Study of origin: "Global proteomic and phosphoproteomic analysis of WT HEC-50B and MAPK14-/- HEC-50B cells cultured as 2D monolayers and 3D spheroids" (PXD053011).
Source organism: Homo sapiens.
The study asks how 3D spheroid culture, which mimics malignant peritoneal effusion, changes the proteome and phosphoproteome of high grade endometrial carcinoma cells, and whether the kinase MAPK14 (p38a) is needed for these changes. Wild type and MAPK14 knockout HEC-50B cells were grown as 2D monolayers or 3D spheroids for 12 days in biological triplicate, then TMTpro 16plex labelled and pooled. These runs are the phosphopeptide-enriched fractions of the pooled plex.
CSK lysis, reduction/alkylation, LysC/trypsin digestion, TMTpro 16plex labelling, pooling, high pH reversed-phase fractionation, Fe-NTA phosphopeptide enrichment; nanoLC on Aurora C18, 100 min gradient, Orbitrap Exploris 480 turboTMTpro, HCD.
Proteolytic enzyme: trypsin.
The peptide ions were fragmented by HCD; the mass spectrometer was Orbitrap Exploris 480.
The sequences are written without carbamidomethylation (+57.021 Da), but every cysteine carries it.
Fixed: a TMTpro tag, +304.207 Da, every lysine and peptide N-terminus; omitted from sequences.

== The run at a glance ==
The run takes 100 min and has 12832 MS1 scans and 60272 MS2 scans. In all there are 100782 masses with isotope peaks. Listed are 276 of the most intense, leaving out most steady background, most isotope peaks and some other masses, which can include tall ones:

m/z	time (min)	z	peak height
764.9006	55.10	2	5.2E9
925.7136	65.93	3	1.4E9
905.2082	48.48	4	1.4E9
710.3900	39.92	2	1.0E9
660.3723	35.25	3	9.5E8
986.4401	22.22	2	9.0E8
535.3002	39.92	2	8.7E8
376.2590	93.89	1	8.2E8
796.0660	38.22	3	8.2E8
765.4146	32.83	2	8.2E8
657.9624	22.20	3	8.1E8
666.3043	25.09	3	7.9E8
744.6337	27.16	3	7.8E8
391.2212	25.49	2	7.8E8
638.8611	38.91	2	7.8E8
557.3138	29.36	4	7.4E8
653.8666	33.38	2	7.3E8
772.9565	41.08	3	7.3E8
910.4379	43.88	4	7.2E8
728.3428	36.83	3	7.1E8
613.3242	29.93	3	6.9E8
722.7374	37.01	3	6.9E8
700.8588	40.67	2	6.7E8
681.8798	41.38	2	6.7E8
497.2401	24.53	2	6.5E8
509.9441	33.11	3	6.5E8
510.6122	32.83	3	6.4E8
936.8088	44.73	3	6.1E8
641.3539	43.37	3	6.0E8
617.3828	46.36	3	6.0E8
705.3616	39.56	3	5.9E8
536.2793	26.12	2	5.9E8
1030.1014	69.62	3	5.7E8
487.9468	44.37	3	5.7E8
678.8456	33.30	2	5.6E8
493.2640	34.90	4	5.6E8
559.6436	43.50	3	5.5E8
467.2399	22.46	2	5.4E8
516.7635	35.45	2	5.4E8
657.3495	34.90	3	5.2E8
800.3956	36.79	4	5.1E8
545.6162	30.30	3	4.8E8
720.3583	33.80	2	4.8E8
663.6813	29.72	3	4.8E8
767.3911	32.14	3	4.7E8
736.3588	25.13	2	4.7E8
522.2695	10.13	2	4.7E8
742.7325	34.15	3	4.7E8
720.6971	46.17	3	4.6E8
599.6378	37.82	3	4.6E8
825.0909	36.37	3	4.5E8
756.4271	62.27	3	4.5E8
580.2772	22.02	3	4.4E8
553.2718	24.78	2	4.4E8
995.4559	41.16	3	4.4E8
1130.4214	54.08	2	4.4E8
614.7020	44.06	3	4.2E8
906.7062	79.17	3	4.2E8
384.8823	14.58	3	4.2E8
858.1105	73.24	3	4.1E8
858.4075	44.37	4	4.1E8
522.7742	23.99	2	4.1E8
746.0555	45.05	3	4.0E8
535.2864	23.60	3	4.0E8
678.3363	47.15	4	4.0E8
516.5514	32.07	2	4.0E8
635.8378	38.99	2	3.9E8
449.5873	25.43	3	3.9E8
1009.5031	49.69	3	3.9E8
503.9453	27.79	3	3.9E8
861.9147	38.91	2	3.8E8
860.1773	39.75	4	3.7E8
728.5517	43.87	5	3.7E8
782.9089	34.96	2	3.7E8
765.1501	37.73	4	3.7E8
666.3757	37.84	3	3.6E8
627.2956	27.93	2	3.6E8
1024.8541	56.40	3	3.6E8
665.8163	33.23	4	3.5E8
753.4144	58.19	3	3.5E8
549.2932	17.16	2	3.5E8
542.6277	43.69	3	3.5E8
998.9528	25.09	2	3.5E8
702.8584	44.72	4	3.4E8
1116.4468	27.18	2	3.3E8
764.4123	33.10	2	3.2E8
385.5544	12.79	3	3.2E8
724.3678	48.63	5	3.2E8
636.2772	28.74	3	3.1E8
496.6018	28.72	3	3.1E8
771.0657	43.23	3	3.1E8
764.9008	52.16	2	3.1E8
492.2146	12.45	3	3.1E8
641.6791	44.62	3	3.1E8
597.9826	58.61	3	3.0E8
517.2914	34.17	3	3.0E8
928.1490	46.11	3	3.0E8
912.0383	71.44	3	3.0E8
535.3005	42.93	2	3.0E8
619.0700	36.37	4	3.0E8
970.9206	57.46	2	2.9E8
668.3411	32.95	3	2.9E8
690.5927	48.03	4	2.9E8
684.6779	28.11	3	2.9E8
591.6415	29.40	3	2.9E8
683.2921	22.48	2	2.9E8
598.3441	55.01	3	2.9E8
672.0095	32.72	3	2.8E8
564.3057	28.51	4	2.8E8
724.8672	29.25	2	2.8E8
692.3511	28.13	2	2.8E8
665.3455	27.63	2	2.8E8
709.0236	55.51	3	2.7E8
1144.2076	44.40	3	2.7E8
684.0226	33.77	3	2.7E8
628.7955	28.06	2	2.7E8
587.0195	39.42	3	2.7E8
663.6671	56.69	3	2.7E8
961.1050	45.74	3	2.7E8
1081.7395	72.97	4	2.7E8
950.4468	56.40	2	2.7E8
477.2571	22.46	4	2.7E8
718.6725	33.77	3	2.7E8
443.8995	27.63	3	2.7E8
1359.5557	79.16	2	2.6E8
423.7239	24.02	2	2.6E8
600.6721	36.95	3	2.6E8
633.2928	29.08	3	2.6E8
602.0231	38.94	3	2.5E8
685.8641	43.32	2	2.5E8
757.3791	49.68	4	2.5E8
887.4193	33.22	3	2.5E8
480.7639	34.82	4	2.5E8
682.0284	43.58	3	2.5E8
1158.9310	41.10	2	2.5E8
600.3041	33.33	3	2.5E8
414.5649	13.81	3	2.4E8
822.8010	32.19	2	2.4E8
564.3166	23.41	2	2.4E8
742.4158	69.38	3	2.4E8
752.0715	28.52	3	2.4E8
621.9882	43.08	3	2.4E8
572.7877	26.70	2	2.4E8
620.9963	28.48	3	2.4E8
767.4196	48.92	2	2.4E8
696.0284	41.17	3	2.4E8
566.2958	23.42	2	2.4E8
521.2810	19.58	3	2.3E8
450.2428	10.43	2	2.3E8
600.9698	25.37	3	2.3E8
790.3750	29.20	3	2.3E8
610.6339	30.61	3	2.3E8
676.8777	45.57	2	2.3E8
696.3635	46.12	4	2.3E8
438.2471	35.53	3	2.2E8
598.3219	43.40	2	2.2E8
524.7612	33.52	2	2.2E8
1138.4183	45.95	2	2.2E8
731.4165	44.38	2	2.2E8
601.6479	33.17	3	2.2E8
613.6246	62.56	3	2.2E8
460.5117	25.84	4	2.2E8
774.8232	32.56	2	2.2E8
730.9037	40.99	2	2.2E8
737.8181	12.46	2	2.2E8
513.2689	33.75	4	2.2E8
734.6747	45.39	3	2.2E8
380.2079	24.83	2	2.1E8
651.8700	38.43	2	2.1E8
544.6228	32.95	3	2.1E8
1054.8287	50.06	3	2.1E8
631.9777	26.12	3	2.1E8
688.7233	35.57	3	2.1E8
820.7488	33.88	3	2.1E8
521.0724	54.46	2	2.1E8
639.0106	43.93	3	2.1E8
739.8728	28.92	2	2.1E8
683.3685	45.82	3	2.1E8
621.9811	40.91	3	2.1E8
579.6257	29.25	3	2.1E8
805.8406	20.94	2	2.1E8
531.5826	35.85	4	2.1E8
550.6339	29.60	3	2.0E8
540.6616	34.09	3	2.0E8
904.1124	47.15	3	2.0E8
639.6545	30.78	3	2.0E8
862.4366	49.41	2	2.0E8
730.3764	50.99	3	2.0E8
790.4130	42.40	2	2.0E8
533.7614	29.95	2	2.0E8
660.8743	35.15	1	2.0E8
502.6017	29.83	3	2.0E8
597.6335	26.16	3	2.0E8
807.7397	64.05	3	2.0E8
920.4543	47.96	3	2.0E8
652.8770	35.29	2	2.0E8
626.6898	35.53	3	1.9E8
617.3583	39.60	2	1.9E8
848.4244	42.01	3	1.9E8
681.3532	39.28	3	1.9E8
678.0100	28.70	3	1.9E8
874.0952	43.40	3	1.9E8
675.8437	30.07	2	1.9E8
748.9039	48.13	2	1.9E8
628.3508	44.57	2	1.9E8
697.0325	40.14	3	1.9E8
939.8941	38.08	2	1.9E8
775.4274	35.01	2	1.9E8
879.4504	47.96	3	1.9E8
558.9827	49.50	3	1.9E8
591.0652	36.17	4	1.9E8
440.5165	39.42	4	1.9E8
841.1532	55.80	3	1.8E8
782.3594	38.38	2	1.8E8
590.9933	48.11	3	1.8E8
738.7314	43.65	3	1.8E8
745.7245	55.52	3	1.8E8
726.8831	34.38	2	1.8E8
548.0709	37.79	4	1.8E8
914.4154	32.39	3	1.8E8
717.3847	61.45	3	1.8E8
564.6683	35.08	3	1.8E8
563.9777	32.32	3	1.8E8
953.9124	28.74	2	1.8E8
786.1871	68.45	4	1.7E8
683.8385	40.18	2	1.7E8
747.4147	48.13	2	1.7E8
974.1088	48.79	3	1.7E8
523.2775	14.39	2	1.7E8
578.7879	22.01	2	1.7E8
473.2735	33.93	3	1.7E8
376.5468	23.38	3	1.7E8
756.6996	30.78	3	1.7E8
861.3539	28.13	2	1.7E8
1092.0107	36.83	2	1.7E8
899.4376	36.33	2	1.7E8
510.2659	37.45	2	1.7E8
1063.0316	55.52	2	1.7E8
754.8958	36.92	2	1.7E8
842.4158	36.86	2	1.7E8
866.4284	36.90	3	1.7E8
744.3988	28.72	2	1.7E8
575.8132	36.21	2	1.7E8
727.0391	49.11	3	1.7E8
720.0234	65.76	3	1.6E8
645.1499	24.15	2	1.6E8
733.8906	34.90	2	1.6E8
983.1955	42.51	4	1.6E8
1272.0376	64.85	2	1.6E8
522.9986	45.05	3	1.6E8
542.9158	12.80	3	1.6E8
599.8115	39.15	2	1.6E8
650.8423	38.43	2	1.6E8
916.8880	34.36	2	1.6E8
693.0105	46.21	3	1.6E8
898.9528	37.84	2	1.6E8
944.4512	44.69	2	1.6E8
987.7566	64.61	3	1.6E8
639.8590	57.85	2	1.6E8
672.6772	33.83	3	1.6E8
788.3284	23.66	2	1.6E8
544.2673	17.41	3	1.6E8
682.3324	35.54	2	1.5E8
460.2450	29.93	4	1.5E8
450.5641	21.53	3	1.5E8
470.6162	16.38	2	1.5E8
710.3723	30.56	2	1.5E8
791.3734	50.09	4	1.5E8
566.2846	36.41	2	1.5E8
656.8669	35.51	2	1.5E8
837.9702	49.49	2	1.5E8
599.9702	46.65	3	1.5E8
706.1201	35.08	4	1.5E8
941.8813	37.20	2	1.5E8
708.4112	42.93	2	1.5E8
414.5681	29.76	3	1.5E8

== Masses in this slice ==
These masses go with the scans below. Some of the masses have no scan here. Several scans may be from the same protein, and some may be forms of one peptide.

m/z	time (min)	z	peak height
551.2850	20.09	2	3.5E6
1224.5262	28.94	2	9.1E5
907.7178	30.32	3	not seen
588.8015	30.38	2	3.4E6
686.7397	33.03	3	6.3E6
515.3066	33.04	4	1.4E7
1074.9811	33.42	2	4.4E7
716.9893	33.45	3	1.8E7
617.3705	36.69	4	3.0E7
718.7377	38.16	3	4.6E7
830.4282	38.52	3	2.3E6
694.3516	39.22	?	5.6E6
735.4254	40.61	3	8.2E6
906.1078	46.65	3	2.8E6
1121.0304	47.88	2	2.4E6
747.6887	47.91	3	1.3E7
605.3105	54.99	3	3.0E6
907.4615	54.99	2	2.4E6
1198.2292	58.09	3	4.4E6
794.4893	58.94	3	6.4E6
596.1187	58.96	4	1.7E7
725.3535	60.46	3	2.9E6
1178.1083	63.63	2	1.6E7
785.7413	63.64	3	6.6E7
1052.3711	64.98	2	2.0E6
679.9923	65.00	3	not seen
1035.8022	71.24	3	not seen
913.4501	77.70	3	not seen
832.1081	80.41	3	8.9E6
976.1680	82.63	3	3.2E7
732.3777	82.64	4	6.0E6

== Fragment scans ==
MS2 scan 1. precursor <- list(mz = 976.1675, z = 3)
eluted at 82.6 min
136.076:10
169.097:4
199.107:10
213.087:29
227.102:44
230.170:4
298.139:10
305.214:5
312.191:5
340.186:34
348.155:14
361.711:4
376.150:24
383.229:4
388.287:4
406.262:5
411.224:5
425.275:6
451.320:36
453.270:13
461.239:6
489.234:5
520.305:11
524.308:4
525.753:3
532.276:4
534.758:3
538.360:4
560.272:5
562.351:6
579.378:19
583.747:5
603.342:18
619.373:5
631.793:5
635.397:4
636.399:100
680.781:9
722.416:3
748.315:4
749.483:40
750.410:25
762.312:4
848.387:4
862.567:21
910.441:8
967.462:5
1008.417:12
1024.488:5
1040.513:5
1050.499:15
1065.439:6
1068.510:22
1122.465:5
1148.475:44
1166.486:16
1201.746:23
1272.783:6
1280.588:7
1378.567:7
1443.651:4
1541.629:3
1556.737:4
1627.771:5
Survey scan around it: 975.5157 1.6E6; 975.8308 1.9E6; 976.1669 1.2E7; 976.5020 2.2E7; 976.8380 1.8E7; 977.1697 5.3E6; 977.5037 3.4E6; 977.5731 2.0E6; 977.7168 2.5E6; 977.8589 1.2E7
Ranked matches:
1) TNT(ph)FCGTPDYIAPEILLGQK: 99%
From: Protein kinase C theta type (PRKCQ, Q04759)
Fragment matches:
136.076: immonium Y
169.097: AP internal
199.107: TP internal
213.087: PD internal
227.102: PE internal
298.139: APE internal
305.214: whole tag
340.186: PEI internal
376.150: PDY internal
406.262: b1
411.224: IAPE internal
451.320: y1
453.270: PEIL internal
489.234: PDYI internal
520.305: b2
560.272: PDYIA internal
562.351: y2-NH3
579.378: y2
603.342: b3-H3PO4
619.373: y3-NH3
636.399: y3
749.483: y4
750.410: b4-H3PO4
848.387: b4
862.567: y5
910.441: b5-H3PO4
967.462: b6-H3PO4
1008.417: b5
1065.439: b6
1068.510: b7-H3PO4
1148.475: b7-H2O
1166.486: b7
1201.746: y8
1272.783: y9
1280.588: b9-H3PO4
1378.567: b9
1443.651: b10-H3PO4
1541.629: b10
1556.737: b11-H3PO4
1627.771: b12-H3PO4

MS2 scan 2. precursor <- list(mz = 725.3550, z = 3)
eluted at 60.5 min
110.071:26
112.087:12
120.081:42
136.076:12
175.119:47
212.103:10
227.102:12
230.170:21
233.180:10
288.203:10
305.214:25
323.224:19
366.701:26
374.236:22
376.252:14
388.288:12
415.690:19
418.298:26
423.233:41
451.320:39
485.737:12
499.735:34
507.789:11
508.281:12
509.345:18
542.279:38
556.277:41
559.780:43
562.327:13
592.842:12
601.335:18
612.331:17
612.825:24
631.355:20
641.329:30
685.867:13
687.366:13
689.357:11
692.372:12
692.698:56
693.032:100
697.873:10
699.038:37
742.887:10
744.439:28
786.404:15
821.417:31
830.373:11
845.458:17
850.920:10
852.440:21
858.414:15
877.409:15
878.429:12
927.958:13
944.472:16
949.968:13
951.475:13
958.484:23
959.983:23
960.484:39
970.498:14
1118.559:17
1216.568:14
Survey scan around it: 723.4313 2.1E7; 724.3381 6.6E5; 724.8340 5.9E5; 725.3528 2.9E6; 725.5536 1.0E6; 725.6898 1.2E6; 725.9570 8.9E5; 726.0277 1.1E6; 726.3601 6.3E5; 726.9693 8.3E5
Ranked matches:
1) AWS(ph)LVDSADNSEAIRR: 99%
From: Aftiphilin (AFTPH, Q6ULP2)
Fragment matches:
112.087: immonium R-NH3
175.119: y1
305.214: whole tag
376.252: b1
423.233: y7^2
559.780: y10^2
562.327: b2
631.355: b3-H3PO4
692.698: prec-H3PO4^3
693.032: prec-H3PO4^3 13C
744.439: b4-H3PO4
845.458: y7
850.920: y15-H3PO4^2
960.484: y8
1118.559: y10

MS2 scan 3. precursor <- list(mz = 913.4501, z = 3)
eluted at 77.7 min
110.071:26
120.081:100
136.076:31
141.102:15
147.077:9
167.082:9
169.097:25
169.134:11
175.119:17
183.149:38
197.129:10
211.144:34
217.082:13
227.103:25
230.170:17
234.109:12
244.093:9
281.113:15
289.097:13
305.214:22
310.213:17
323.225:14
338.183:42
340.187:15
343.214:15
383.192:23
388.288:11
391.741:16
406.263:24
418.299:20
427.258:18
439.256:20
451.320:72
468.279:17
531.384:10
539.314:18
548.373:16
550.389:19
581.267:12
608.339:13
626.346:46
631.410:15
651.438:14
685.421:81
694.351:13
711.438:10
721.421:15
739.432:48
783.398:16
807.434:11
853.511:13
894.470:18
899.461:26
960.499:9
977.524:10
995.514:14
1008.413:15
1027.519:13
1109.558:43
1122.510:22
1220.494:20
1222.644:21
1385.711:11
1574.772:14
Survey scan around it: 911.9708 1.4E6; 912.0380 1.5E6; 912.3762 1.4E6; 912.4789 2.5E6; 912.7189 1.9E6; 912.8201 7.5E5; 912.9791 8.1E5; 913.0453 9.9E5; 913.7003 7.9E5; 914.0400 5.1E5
Ranked matches:
1) TPS(ph)LPAVDTSYINTSLIQDYR: 85%
2) anything else: 15%
From: E3 SUMO-protein ligase PIAS1 (PIAS1, O75925)
Fragment matches:
136.076: immonium Y
175.119: y1
305.214: whole tag
338.183: y2
383.192: PAVD internal
406.263: b1
581.267: y4
685.421: b4-H3PO4
694.351: y5
783.398: b4
807.434: y6
853.511: b6-H3PO4
894.470: y7
995.514: y8
1109.558: y9
1222.644: y10
1385.711: y11

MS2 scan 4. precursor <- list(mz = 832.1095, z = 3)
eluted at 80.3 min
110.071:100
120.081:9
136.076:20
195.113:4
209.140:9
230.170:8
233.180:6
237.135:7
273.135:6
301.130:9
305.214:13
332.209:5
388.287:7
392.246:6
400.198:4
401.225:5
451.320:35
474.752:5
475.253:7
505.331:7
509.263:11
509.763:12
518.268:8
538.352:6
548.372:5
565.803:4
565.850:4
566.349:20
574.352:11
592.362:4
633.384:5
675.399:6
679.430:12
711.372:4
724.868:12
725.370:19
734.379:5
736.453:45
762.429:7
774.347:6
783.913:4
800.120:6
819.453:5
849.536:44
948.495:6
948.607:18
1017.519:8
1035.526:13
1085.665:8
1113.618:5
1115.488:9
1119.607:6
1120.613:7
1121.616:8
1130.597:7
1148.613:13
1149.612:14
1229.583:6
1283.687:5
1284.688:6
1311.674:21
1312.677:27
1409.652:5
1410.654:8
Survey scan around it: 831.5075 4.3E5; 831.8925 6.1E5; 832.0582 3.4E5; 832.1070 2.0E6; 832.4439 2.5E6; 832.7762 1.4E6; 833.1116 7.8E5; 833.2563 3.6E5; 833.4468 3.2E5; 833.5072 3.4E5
Ranked matches:
1) SLSTS(ph)GESLYHVLGLDK: 50%
2) SLST(ph)SGESLYHVLGLDK: 40%
3) SLS(ph)TSGESLYHVLGLDK: 10%
These differ only in where the modification sits.
From: DnaJ homolog subfamily C member 5 (DNAJC5, Q9H3Z4)
Fragment matches (first sequence):
110.071: immonium H
136.076: immonium Y
209.140: HV-CO internal
237.135: HV internal
273.135: YH-CO internal
301.130: YH internal
305.214: whole tag
392.246: b1
400.198: YHV internal
451.320: y1
505.331: b2
566.349: y2
574.352: b3-H2O
592.362: b3
675.399: b4-H2O
679.430: y3
724.868: b11-H3PO4^2
725.370: b11-H3PO4^2 13C
736.453: y4
762.429: b5-H3PO4
819.453: b6-H3PO4
849.536: y5
948.495: b7-H3PO4
948.607: y6
1035.526: b8-H3PO4
1085.665: y7
1115.488: b8-H2O
1148.613: b9-H3PO4
1149.612: b9-H3PO4 13C
1311.674: b10-H3PO4
1312.677: b10-H3PO4 13C
1409.652: b10
1410.654: b10 13C

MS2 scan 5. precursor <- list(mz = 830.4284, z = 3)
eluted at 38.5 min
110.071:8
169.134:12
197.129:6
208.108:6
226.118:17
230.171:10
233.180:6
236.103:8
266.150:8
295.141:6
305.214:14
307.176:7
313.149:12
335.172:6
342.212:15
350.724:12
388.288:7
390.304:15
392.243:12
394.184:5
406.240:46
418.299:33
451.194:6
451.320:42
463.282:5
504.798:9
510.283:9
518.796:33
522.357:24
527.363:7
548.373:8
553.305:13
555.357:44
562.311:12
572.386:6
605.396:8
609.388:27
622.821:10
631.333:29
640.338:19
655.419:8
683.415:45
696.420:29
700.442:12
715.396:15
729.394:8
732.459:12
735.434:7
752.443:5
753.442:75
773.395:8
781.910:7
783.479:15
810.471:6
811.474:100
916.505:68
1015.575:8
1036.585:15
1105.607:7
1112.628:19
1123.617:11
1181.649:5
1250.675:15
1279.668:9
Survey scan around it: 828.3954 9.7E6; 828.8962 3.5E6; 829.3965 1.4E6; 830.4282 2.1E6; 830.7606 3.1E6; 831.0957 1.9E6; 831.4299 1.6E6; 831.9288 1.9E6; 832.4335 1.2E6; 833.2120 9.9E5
Ranked matches:
1) IHQQPQSSS(ph)PVYGSSAK: 90%
2) IHQQPQSS(ph)SPVYGSSAK: 10%
These differ only in where the modification sits.
From: Paxillin (PXN, P49023)
Fragment matches (first sequence):
110.071: immonium H
169.134: PV-CO internal
197.129: PV internal
226.118: QP internal
295.141: PQS-H2O internal
305.214: whole tag
313.149: PQS internal
342.212: b3^2
390.304: a1
394.184: HQQ internal
406.240: b4^2
418.299: b1
451.320: y1
510.283: b6-NH3^2
518.796: b6^2
522.357: y2
527.363: a2
553.305: b7-H2O^2
555.357: b2
562.311: b7^2
609.388: y3
640.338: b9-H3PO4^2
655.419: a3
683.415: b3
696.420: y4
735.434: y5-H2O
753.442: y5
783.479: a4
811.474: b4
916.505: y6
1015.575: y7
1036.585: b6
1105.607: b7-H2O
1112.628: y8
1123.617: b7
1181.649: y9-H3PO4
1279.668: b9-H3PO4

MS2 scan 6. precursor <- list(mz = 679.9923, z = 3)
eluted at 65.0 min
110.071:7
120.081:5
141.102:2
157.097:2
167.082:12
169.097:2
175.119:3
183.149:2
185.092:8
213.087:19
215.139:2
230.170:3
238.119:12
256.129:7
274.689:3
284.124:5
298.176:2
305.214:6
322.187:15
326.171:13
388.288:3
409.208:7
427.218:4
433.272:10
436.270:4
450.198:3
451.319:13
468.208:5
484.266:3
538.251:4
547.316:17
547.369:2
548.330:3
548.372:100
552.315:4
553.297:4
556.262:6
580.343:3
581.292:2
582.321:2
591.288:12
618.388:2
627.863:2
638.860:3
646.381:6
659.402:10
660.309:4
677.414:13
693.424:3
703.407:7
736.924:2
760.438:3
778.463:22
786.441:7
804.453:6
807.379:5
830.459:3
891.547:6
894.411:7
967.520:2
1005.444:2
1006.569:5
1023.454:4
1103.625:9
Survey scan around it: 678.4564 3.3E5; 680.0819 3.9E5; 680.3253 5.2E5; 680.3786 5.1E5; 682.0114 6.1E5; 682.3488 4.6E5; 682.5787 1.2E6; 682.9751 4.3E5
Ranked matches:
1) QNVGTLESFS(ph)PGDFR: 98%
From: Aftiphilin (AFTPH, Q6ULP2)
Fragment matches:
120.081: immonium F
175.119: y1
305.214: whole tag
322.187: y2
433.272: b1
547.316: b2
591.288: y5
618.388: a3
646.381: b3
660.309: y6-H3PO4
703.407: b4
786.441: b5-H2O
804.453: b5
807.379: y7-H3PO4
894.411: y8-H3PO4
1023.454: y9-H3PO4

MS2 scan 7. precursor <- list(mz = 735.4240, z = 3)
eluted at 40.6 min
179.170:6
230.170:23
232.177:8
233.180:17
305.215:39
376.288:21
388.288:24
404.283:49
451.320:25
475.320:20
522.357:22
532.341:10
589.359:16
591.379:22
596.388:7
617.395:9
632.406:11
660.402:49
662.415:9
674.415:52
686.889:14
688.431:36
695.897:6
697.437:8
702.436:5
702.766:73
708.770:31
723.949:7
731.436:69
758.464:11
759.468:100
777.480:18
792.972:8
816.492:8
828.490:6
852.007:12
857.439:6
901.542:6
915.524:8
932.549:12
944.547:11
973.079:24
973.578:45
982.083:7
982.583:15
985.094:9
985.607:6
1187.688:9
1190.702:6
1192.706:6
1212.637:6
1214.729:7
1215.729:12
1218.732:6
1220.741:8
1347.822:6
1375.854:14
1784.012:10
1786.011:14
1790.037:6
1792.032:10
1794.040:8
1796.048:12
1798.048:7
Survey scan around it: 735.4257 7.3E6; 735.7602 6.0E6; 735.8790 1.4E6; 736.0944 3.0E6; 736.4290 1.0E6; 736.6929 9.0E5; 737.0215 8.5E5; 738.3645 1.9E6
Ranked matches:
1) VAGGAAPSKPAS(ph)AK: 99%
From: Nucleolar and coiled-body phosphoprotein 1 (NOLC1, Q14978)
Fragment matches:
305.215: whole tag
376.288: a1
404.283: b1
451.320: y1
475.320: b2
522.357: y2
532.341: b3
589.359: b4
591.379: y3-H3PO4
596.388: y6-H3PO4^2
617.395: PSK internal
632.406: a5
660.402: b5
662.415: y4-H3PO4
674.415: b9^2
688.431: y8-H3PO4^2
702.766: prec-H3PO4^3
723.949: y9-H3PO4^2
731.436: b6
758.464: b11^2
759.468: y5-H3PO4
792.972: b12-H3PO4^2
816.492: y12-H3PO4^2
828.490: b7
852.007: y13-H3PO4^2
857.439: y5
915.524: b8
1347.822: b9
1375.854: y8-H3PO4

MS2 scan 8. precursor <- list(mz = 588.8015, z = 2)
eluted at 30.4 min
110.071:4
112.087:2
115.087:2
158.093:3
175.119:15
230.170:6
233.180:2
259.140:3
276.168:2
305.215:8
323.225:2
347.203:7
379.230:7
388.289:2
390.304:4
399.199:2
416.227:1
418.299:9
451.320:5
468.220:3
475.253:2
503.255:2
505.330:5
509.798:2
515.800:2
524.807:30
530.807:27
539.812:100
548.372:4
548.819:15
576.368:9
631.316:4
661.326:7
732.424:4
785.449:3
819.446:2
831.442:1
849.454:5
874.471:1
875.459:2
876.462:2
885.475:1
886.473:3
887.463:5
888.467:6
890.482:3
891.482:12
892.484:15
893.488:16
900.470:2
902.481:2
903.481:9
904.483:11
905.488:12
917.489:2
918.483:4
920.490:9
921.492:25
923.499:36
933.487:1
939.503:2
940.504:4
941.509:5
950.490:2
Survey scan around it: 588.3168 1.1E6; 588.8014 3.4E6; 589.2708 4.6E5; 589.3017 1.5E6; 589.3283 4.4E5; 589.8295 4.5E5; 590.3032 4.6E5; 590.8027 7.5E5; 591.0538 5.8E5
Ranked matches:
1) ISASS(ph)ATR: 80%
2) ISAS(ph)SATR: 15%
These differ only in where the modification sits.
From: Paxillin (PXN, P49023)
Fragment matches (first sequence):
112.087: immonium R-NH3
158.093: y1-NH3
175.119: y1
259.140: y2-NH3
276.168: y2
305.215: whole tag
347.203: y3
390.304: a1
416.227: y4-H3PO4
418.299: b1
503.255: y5-H3PO4
505.330: b2
539.812: prec-H3PO4^2
548.372: a3
576.368: b3
661.326: y7-H3PO4
732.424: b5-H3PO4

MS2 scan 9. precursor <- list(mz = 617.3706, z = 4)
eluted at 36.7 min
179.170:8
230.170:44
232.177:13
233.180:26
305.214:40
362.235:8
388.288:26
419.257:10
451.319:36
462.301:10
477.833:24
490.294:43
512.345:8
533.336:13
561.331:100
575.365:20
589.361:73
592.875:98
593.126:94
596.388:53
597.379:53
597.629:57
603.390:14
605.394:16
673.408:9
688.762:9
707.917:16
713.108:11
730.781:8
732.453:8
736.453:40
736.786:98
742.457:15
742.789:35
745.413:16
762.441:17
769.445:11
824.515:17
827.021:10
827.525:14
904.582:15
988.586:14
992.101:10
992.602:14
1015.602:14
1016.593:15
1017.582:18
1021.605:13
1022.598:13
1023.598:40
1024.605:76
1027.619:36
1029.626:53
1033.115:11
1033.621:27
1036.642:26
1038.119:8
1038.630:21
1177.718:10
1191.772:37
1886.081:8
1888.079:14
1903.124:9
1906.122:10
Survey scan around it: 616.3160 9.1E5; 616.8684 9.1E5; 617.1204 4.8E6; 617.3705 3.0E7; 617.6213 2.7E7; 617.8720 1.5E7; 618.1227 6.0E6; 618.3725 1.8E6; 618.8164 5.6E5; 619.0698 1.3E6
Ranked matches:
1) GGAAPSKPAS(ph)AKK: 99%
From: Nucleolar and coiled-body phosphoprotein 1 (NOLC1, Q14978)
Fragment matches:
305.214: whole tag
362.235: b1
419.257: b2
451.319: y1
462.301: a3
477.833: y3^2
490.294: b3
512.345: y4-H3PO4^2
533.336: a4
561.331: b4
589.361: b7^2
592.875: prec-H3PO4^4
593.126: prec-H3PO4^4 13C
596.388: y6-H3PO4^2
673.408: b9^2
707.917: b10-H3PO4^2
745.413: b6
904.582: y9-H3PO4^2
1015.602: y11-H2O^2
1024.605: y11^2
1177.718: b7
1191.772: y6-H3PO4
1906.122: y9

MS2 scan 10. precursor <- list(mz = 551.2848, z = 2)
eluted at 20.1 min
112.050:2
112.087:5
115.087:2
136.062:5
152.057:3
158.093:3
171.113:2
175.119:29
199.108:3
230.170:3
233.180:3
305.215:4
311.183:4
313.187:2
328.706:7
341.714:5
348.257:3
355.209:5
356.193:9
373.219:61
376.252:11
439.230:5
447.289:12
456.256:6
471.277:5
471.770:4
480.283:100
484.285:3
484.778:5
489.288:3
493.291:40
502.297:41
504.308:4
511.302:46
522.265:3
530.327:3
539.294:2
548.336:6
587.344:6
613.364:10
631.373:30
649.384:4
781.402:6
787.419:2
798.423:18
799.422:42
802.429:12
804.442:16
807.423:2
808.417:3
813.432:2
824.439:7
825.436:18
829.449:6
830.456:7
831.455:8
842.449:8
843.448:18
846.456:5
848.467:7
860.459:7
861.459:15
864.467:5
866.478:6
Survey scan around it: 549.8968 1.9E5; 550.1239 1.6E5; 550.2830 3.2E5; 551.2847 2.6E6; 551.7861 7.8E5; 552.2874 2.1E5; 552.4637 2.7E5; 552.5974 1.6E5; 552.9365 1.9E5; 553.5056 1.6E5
Ranked matches:
1) AATT(ph)PTR: 90%
From: Nucleolar and coiled-body phosphoprotein 1 (NOLC1, Q14978)
Fragment matches:
112.087: immonium R-NH3
158.093: y1-NH3
175.119: y1
305.215: whole tag
348.257: a1
355.209: y3-H2O
356.193: y3-NH3
373.219: y3
376.252: b1
447.289: b2
456.256: y4-H3PO4
502.297: prec-H3PO4^2
530.327: b3-H2O
548.336: b3
631.373: b4-H3PO4

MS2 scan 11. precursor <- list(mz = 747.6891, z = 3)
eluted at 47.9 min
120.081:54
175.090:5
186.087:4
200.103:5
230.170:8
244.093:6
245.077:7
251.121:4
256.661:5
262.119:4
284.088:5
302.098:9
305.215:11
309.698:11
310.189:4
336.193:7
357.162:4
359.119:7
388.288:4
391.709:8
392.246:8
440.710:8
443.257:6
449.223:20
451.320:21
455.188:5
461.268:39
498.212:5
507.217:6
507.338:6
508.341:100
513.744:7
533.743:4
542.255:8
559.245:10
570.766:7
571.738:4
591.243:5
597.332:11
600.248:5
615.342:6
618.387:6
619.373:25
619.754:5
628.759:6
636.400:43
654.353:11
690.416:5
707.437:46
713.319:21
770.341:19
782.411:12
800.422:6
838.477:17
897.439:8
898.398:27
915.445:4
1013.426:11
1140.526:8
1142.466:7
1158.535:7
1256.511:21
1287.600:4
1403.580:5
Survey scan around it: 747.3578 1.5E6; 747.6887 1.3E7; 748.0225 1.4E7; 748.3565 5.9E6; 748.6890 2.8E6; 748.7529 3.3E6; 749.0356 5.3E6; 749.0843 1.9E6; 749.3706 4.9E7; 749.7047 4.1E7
Ranked matches:
1) SS(ph)PGGQDEGGFMAQGK: 98%
From: Paxillin (PXN, P49023)
Fragment matches:
120.081: immonium F
186.087: GQ internal
200.103: AQ internal
244.093: QD internal
245.077: DE internal
262.119: GGF internal
284.088: DEG-H2O internal
302.098: DEG internal
305.215: whole tag
310.189: y3-NH3^2
359.119: DEGG internal
392.246: b1
451.320: y1
455.188: PGGQD internal
461.268: b2-H3PO4
508.341: y2
559.245: b2
615.342: b4-H3PO4
618.387: y3-H2O
619.373: y3-NH3
636.400: y3
690.416: y4-NH3
707.437: y4
713.319: b4
770.341: b5
800.422: b6-H3PO4
838.477: y5
898.398: b6
915.445: b7-H3PO4
1013.426: b7
1142.466: b8
1158.535: b10-H3PO4
1256.511: b10
1403.580: b11

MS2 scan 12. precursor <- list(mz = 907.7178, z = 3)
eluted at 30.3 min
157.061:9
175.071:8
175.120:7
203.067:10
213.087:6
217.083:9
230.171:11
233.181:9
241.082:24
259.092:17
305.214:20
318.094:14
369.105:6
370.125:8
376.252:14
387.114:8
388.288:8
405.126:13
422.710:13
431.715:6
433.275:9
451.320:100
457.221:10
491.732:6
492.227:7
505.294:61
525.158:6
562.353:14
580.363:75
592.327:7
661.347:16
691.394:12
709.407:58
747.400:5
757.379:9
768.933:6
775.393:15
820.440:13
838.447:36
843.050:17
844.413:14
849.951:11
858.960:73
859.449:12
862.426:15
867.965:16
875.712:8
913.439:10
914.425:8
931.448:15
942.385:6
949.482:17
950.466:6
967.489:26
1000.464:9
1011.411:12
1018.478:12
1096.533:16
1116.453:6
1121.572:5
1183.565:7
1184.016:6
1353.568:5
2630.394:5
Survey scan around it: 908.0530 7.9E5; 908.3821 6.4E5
Ranked matches:
1) AESS(ph)NSSSSDDSSEEEEEK: 90%
2) AESSNS(ph)SSSDDSSEEEEEK: 5%
These differ only in where the modification sits.
From: Nucleolar and coiled-body phosphoprotein 1 (NOLC1, Q14978)
Fragment matches (first sequence):
157.061: SS-H2O internal
175.071: SS internal
203.067: SD internal
217.083: ES internal
241.082: EE-H2O internal
259.092: EE internal
305.214: whole tag
318.094: SDD internal
376.252: b1
405.126: SSDD internal
451.320: y1
505.294: b2
562.353: y2-H2O
580.363: y2
592.327: b3
661.347: b4-H3PO4
691.394: y3-H2O
709.407: y3
775.393: b5-H3PO4
820.440: y4-H2O
838.447: y4
862.426: b6-H3PO4
942.385: b6-H2O
949.482: y5-H2O
950.466: y5-NH3
967.489: y5
1096.533: y6
1116.453: b8-H2O
1183.565: y7
1353.568: b11-H3PO4

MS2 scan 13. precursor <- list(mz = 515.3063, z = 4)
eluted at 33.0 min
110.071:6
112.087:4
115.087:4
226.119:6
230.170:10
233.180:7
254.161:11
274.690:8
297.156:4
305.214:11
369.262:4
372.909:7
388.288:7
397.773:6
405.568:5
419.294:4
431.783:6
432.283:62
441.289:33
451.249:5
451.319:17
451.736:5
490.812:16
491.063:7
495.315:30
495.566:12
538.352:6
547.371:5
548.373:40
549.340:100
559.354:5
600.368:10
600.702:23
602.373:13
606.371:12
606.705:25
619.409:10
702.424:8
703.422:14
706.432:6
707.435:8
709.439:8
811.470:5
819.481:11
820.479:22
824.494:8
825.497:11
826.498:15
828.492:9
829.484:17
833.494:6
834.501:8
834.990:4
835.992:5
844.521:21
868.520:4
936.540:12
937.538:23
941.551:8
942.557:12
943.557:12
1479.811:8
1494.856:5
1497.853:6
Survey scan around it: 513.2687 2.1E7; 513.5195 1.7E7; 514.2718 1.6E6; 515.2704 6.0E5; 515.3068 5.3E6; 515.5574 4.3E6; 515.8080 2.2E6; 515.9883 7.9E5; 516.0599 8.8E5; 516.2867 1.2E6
Ranked matches:
1) KGS(ph)PRPQAPK: 99%
From: Nucleolar and coiled-body phosphoprotein 1 (NOLC1, Q14978)
Fragment matches:
112.087: immonium R-NH3
274.690: y2^2
297.156: PQA internal
305.214: whole tag
369.262: b1^2
397.773: b2^2
405.568: b5^3
432.283: b3-H3PO4^2
451.319: y1
490.812: prec-H3PO4^4
491.063: prec-H3PO4^4 13C
548.373: y2
549.340: y7^2
619.409: y3
844.521: y5

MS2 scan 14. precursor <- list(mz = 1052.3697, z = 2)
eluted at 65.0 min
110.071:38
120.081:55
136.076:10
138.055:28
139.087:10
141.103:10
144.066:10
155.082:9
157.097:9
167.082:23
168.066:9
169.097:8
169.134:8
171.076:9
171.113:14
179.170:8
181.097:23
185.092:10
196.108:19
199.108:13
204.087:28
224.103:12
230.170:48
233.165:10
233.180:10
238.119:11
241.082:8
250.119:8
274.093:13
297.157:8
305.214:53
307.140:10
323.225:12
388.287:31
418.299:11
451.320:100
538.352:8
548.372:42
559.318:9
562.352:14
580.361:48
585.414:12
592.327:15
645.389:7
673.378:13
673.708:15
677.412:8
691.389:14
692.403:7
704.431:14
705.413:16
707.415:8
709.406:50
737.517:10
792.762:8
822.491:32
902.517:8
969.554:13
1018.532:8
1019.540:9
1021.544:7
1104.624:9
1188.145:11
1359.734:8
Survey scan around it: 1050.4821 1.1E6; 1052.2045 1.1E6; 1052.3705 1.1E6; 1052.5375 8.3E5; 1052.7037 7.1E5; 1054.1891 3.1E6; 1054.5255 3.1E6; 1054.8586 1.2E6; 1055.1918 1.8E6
Ranked matches: not identified

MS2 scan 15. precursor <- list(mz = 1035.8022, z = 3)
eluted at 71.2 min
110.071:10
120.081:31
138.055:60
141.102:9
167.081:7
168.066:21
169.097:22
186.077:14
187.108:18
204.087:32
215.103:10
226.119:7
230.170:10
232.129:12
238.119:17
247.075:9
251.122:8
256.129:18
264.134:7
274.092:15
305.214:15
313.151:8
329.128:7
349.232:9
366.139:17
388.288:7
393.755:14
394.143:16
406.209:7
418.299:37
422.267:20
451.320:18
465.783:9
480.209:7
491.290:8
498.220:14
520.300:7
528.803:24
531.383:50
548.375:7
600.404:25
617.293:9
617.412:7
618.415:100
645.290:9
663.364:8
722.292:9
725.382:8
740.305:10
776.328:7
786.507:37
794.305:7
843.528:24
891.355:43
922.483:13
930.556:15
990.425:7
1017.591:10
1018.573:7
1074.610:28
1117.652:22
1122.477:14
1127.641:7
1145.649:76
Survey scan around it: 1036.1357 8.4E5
Ranked matches:
1) LLSPAGSSGAPAS(ph)PACSSPPSSEFMDVN selected as M+1: 45%
2) LLSPAGSSGAPASPACSS(ph)PPSSEFMDVN selected as M+1: 35%
3) LLSPAGSSGAPASPACS(ph)SPPSSEFMDVN selected as M+1: 5%
These differ only in where the modification sits.
From: Ubiquitin carboxyl-terminal hydrolase 11 (USP11, P51784)
Fragment matches (first sequence):
120.081: immonium F
141.102: PA-CO internal
169.097: PA internal
215.103: y2-NH3
226.119: PAG internal
232.129: y2
238.119: SPA-H2O internal
247.075: MD internal
256.129: SPA internal
305.214: whole tag
313.151: SPAG internal
329.128: PAC internal
394.143: FMD internal
418.299: b1
498.220: PPSSE internal
531.383: b2
600.404: b3-H2O
618.415: b3
645.290: PPSSEF internal
786.507: b5
843.528: b6
930.556: b7
1017.591: b8
1074.610: b9
1117.652: a10
1122.477: y10
1127.641: b10-H2O
1145.649: b10

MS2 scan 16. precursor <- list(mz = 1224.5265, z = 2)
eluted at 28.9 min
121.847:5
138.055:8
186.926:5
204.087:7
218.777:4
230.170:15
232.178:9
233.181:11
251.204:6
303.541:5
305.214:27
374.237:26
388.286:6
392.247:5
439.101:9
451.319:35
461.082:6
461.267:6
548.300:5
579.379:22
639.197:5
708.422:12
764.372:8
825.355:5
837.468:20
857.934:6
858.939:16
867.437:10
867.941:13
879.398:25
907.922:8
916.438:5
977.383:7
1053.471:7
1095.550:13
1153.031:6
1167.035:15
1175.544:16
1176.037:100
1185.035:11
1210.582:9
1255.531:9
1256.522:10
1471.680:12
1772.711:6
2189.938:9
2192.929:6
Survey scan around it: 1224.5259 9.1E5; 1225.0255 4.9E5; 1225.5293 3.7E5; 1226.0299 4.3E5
Ranked matches:
1) SS(ph)SSEDSSSDEEEEQK: 45%
2) SSS(ph)SEDSSSDEEEEQK: 30%
3) S(ph)SSSEDSSSDEEEEQK: 15%
4) SSSS(ph)EDSSSDEEEEQK: 10%
These differ only in where the modification sits.
From: Nucleolar and coiled-body phosphoprotein 1 (NOLC1, Q14978)
Fragment matches (first sequence):
305.214: whole tag
392.247: b1
451.319: y1
461.267: b2-H3PO4
548.300: b3-H3PO4
579.379: y2
708.422: y3
764.372: b5-H3PO4
837.468: y4
879.398: b6-H3PO4
977.383: b6
1053.471: b8-H3PO4
1095.550: y6
1175.544: prec-H3PO4^2
1210.582: y7
1255.531: b10-H3PO4
1471.680: y10

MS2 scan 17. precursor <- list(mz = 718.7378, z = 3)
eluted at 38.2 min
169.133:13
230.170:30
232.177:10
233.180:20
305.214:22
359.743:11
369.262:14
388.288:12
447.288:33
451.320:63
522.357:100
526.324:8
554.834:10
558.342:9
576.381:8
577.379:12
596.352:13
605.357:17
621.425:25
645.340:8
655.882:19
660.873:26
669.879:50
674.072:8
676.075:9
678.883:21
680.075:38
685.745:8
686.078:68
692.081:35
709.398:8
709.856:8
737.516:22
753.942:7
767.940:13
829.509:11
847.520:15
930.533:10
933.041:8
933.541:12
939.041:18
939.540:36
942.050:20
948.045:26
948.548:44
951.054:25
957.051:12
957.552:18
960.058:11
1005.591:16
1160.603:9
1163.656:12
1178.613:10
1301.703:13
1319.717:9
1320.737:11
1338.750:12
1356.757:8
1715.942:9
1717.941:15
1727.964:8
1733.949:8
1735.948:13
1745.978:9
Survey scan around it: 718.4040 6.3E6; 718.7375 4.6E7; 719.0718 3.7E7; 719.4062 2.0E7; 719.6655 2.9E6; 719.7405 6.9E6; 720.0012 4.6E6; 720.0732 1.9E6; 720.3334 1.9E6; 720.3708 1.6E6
Ranked matches:
1) KSS(ph)GTGTEPVAK: 85%
2) KS(ph)SGTGTEPVAK: 10%
These differ only in where the modification sits.
From: Aftiphilin (AFTPH, Q6ULP2)
Fragment matches (first sequence):
305.214: whole tag
359.743: y4^2
369.262: b1^2
447.288: b3-H3PO4^2
451.320: y1
522.357: y2
526.324: b5-H3PO4^2
554.834: b6-H3PO4^2
605.357: b7-H3PO4^2
621.425: y3
645.340: b7-H2O^2
669.879: b8-H3PO4^2
686.078: prec-H3PO4^3
709.856: b8-H2O^2
737.516: b1
767.940: b10-H3PO4^2
829.509: y5-H2O
847.520: y5
1005.591: y7
1163.656: y9
1319.717: y11-H3PO4
1338.750: b8-H3PO4

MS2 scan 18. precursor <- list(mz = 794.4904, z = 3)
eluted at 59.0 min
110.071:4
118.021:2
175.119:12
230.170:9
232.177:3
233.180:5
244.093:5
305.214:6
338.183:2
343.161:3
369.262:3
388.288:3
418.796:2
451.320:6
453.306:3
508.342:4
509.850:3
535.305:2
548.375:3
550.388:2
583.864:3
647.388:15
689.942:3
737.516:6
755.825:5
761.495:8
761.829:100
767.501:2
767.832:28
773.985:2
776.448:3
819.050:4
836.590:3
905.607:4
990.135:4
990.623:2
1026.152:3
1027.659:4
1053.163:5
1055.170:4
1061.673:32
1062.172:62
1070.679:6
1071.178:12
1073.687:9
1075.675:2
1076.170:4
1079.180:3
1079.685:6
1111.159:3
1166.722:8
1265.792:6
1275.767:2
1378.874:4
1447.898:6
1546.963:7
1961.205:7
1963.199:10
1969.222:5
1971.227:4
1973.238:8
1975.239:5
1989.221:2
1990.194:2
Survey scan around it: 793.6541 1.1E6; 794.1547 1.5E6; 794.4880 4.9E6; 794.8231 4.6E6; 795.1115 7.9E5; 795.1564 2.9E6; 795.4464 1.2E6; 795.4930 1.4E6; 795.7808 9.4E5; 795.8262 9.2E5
Ranked matches:
1) KVS(ph)IVSKPVLYR: 99%
From: Rho GTPase-activating protein 35 (ARHGAP35, Q9NRY4)
Fragment matches:
175.119: y1
305.214: whole tag
338.183: y2
369.262: b1^2
418.796: b2^2
453.306: b3-H3PO4^2
509.850: b4-H3PO4^2
583.864: y7^2
647.388: y5
689.942: y9^2
737.516: b1
761.829: prec-H3PO4^3
773.985: y11-H3PO4^2
819.050: b7-H3PO4^2
836.590: b2
905.607: b3-H3PO4
1079.685: y6
1166.722: y7
1265.792: y8
1378.874: y9
1447.898: y10-H3PO4
1546.963: y11-H3PO4

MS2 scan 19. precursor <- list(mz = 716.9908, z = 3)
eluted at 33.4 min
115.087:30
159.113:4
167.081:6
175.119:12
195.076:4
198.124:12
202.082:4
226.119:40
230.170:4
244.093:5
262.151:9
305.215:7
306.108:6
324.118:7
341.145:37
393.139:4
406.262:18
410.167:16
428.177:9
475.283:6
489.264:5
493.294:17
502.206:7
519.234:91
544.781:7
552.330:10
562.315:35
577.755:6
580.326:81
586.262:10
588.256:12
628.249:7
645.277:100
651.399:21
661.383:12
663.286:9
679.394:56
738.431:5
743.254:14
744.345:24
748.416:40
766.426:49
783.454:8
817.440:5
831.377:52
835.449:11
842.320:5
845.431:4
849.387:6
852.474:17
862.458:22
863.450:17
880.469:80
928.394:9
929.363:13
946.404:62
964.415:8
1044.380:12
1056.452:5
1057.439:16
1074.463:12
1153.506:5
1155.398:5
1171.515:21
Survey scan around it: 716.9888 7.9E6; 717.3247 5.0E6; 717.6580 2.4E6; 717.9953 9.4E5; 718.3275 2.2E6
Ranked matches:
1) TSSVSNPQDSVGS(ph)PCSR: 99%
From: Paxillin (PXN, P49023)
Fragment matches:
175.119: y1
198.124: PQ-CO internal
202.082: SN internal
226.119: PQ internal
244.093: QD internal
262.151: y2
305.215: whole tag
341.145: PQD internal
406.262: b1
428.177: PQDS internal
475.283: b2-H2O
493.294: b2
502.206: y4-NH3
519.234: y4
552.330: a3
562.315: b3-H2O
580.326: b3
586.262: y11-H3PO4^2
588.256: y5-H3PO4
645.277: y6-H3PO4
651.399: a4
661.383: b4-H2O
679.394: b4
738.431: a5
743.254: y6
744.345: y7-H3PO4
748.416: b5-H2O
766.426: b5
831.377: y8-H3PO4
842.320: y7
852.474: a6
862.458: b6-H2O
863.450: b6-NH3
880.469: b6
946.404: y9-H3PO4
1044.380: y9
1074.463: y10-H3PO4
1171.515: y11-H3PO4

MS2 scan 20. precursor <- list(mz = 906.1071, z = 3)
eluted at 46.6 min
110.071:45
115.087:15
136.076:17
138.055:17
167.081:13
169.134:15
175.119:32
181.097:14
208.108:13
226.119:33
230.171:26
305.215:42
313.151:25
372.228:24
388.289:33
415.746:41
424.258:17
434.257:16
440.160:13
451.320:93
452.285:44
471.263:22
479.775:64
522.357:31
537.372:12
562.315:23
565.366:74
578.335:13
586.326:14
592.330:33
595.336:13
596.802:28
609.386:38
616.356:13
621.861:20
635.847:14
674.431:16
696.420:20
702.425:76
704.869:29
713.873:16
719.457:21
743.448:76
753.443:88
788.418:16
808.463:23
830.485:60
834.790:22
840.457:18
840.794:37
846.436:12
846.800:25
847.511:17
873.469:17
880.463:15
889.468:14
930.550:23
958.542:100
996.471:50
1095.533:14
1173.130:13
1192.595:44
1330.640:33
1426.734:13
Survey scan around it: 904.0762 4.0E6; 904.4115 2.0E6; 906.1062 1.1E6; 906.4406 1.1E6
Relative to scan 5, this peptide measures about 227.04 Da heavier. The peaks in common include scan 5's y1, y2, y3, y4 and y5.
Ranked matches:
1) FIHQQPQSSS(ph)PVY(ph)GSSAK: 75%
2) FIHQQPQSS(ph)SPVY(ph)GSSAK: 20%
These differ only in where the modification sits.
From: Paxillin (PXN, P49023)
Fragment matches (first sequence):
110.071: immonium H
136.076: immonium Y
226.119: QP internal
305.215: whole tag
313.151: PQS internal
415.746: b4^2
440.160: PVY(ph) internal
451.320: y1
452.285: b1
471.263: b5-NH3^2
479.775: b5^2
522.357: y2
537.372: a2
565.366: b2
592.330: b7^2
596.802: y8^2
609.386: y3
635.847: b8^2
674.431: a3
696.420: y4
702.425: b3
713.873: b10-H3PO4^2
753.443: y5
830.485: b4
930.550: a5
958.542: b5
996.471: y6
1095.533: y7
1192.595: y8
1426.734: b10-H3PO4

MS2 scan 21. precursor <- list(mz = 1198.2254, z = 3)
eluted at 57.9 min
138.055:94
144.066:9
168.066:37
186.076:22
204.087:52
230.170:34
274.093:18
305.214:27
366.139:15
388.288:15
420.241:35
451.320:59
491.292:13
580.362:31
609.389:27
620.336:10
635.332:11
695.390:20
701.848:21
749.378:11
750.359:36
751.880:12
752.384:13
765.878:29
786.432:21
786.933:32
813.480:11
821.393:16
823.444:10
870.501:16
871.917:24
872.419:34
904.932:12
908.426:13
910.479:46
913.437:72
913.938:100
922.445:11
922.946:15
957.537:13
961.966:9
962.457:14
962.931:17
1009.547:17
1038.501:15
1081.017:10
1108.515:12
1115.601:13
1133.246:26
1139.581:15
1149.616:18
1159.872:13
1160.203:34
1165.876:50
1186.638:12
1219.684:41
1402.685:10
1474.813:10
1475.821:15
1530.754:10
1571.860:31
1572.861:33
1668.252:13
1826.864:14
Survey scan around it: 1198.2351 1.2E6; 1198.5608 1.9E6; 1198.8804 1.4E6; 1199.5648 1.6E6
Ranked matches:
1) WEETRTPES(ph)QPDT(ph)PPGTPLVSQDEK: 40%
2) WEETRT(ph)PESQPDT(ph)PPGTPLVSQDEK: 35%
3) WEET(ph)RTPESQPDT(ph)PPGTPLVSQDEK: 20%
These differ only in where the modification sits.
From: Bifunctional polynucleotide phosphatase/kinase (PNKP, Q96T60)
Fragment matches (first sequence):
305.214: whole tag
451.320: y1
491.292: b1
580.362: y2
620.336: b2
695.390: y3
701.848: b9-H3PO4^2
749.378: b3
765.878: b10-H3PO4^2
786.432: y12^2
786.933: y12^2 13C
823.444: y4
871.917: b12-H3PO4^2
872.419: b12-H3PO4^2 13C
910.479: y5
1009.547: y6
1038.501: y16-NH3^2
1219.684: y8
1402.685: b9-H3PO4
1474.813: y11
1475.821: y11 13C
1530.754: b10-H3PO4
1571.860: y12
1572.861: y12 13C

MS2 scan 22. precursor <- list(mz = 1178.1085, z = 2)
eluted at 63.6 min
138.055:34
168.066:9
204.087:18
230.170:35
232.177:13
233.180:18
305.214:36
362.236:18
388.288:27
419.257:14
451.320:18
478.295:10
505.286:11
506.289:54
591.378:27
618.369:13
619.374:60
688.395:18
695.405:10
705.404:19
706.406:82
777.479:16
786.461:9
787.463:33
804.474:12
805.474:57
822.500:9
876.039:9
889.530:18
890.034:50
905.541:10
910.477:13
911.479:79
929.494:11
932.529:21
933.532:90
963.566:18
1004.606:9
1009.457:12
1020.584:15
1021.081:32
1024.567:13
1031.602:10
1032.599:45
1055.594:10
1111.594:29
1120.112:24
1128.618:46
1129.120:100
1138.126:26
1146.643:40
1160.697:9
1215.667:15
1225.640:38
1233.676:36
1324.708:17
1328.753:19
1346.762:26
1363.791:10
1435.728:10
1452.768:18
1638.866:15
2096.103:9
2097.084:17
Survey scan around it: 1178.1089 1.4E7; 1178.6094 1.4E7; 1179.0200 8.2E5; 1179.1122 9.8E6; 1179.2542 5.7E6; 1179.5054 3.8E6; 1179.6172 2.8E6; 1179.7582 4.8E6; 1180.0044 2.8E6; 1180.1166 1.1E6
Ranked matches:
1) GGSISVQVNSIKFDS(ph)E: 99%
From: Nucleolar and coiled-body phosphoprotein 1 (NOLC1, Q14978)
Fragment matches:
305.214: whole tag
362.236: b1
419.257: b2
478.295: a3
506.289: b3
591.378: a4
619.374: b4
688.395: b5-H2O
695.405: KFD internal
706.406: b5
777.479: a6
787.463: b6-H2O
805.474: b6
890.034: b12^2
905.541: a7
911.479: y5-H3PO4
933.532: b7
963.566: b13^2
1004.606: a8
1009.457: y5
1021.081: b14^2
1024.567: y6-H3PO4
1032.599: b8
1055.594: b15-H3PO4^2
1111.594: y7-H3PO4
1129.120: prec-H3PO4^2
1146.643: b9
1215.667: b10-H2O
1225.640: y8-H3PO4
1233.676: b10
1324.708: y9-H3PO4
1328.753: b11-H2O
1346.762: b11
1452.768: y10-H3PO4
1638.866: y12-H3PO4

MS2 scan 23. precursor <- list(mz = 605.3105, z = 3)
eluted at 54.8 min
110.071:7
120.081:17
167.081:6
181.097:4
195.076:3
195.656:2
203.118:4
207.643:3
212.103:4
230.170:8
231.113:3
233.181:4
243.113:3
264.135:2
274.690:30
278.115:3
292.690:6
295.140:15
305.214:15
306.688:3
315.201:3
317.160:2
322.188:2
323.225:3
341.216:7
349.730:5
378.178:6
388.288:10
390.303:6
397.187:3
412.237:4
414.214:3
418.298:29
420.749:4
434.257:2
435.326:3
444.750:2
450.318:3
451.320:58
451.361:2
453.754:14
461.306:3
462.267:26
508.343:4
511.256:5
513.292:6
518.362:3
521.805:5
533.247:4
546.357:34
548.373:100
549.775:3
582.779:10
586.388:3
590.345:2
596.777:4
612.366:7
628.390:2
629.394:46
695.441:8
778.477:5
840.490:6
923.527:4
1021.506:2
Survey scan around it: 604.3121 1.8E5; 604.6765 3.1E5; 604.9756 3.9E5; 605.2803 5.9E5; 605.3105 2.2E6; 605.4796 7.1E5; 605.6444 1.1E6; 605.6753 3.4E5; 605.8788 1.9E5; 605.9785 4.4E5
Ranked matches:
1) LQT(ph)PNT(ph)FPK: 99%
From: Nucleolar and coiled-body phosphoprotein 1 (NOLC1, Q14978)
Fragment matches:
120.081: immonium F
212.103: PN internal
274.690: y2^2
305.214: whole tag
390.303: a1
418.298: b1
451.320: y1
518.362: a2
546.357: b2
548.373: y2
629.394: b3-H3PO4
695.441: y3
778.477: y4-H3PO4
840.490: b5-H3PO4
1021.506: b6-H3PO4

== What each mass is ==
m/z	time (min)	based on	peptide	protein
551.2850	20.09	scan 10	AATT(ph)PTR	NOLC1
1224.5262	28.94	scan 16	SS(ph)SSEDSSSDEEEEQK (site uncertain)	NOLC1
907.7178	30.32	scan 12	AESS(ph)NSSSSDDSSEEEEEK (site uncertain)	NOLC1
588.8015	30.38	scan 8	ISASS(ph)ATR (site uncertain)	PXN
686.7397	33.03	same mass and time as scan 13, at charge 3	KGS(ph)PRPQAPK	NOLC1
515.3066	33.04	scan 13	KGS(ph)PRPQAPK	NOLC1
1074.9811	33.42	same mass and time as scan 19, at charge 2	TSSVSNPQDSVGS(ph)PCSR	PXN
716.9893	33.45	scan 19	TSSVSNPQDSVGS(ph)PCSR	PXN
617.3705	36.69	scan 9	GGAAPSKPAS(ph)AKK	NOLC1
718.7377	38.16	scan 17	KSS(ph)GTGTEPVAK (site uncertain)	AFTPH
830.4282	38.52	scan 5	IHQQPQSSS(ph)PVYGSSAK (site uncertain)	PXN
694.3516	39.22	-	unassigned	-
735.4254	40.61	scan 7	VAGGAAPSKPAS(ph)AK	NOLC1
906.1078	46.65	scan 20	FIHQQPQSSS(ph)PVY(ph)GSSAK (site uncertain)	PXN
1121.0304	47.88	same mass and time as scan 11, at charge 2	SS(ph)PGGQDEGGFMAQGK	PXN
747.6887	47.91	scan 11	SS(ph)PGGQDEGGFMAQGK	PXN
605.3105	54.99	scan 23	LQT(ph)PNT(ph)FPK	NOLC1
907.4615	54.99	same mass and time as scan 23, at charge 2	LQT(ph)PNT(ph)FPK	NOLC1
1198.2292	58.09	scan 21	WEETRTPES(ph)QPDT(ph)PPGTPLVSQDEK (site uncertain)	PNKP
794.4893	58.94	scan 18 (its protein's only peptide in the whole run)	KVS(ph)IVSKPVLYR	ARHGAP35 (rests on one peptide)
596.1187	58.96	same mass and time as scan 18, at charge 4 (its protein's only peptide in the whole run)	KVS(ph)IVSKPVLYR	ARHGAP35 (rests on one peptide)
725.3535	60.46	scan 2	AWS(ph)LVDSADNSEAIRR	AFTPH
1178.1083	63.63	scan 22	GGSISVQVNSIKFDS(ph)E	NOLC1
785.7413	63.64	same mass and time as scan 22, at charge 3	GGSISVQVNSIKFDS(ph)E	NOLC1
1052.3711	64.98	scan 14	unassigned	-
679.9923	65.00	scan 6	QNVGTLESFS(ph)PGDFR	AFTPH
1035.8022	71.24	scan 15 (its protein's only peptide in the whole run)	LLSPAGSSGAPAS(ph)PACSSPPSSEFMDVN selected as M+1 (site uncertain)	USP11 (rests on one peptide)
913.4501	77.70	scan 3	TPS(ph)LPAVDTSYINTSLIQDYR	PIAS1
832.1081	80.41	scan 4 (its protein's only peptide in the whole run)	SLSTS(ph)GESLYHVLGLDK (site uncertain)	DNAJC5 (rests on one peptide)
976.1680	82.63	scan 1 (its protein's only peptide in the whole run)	TNT(ph)FCGTPDYIAPEILLGQK	PRKCQ (rests on one peptide)
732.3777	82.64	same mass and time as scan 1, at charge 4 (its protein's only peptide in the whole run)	TNT(ph)FCGTPDYIAPEILLGQK	PRKCQ (rests on one peptide)

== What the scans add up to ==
- Scans 2, 6 and 17: 3 peptides of Aftiphilin (AFTPH, Q6ULP2). These scans cover residues 142-156, 334-349 and 516-527 of its 936 residues.
- Scans 5, 8, 11, 19 and 20: 5 peptides of Paxillin (PXN, P49023). These scans cover residues 76-110, 257-264 and 302-317 of its 591 residues.
- Scans 7, 9, 10, 12, 13, 16, 22 and 23: 8 peptides of Nucleolar and coiled-body phosphoprotein 1 (NOLC1, Q14978). These scans cover residues 256-262, 264-279, 497-511, 514-532, 536-545, 605-613 and 684-699 of its 699 residues.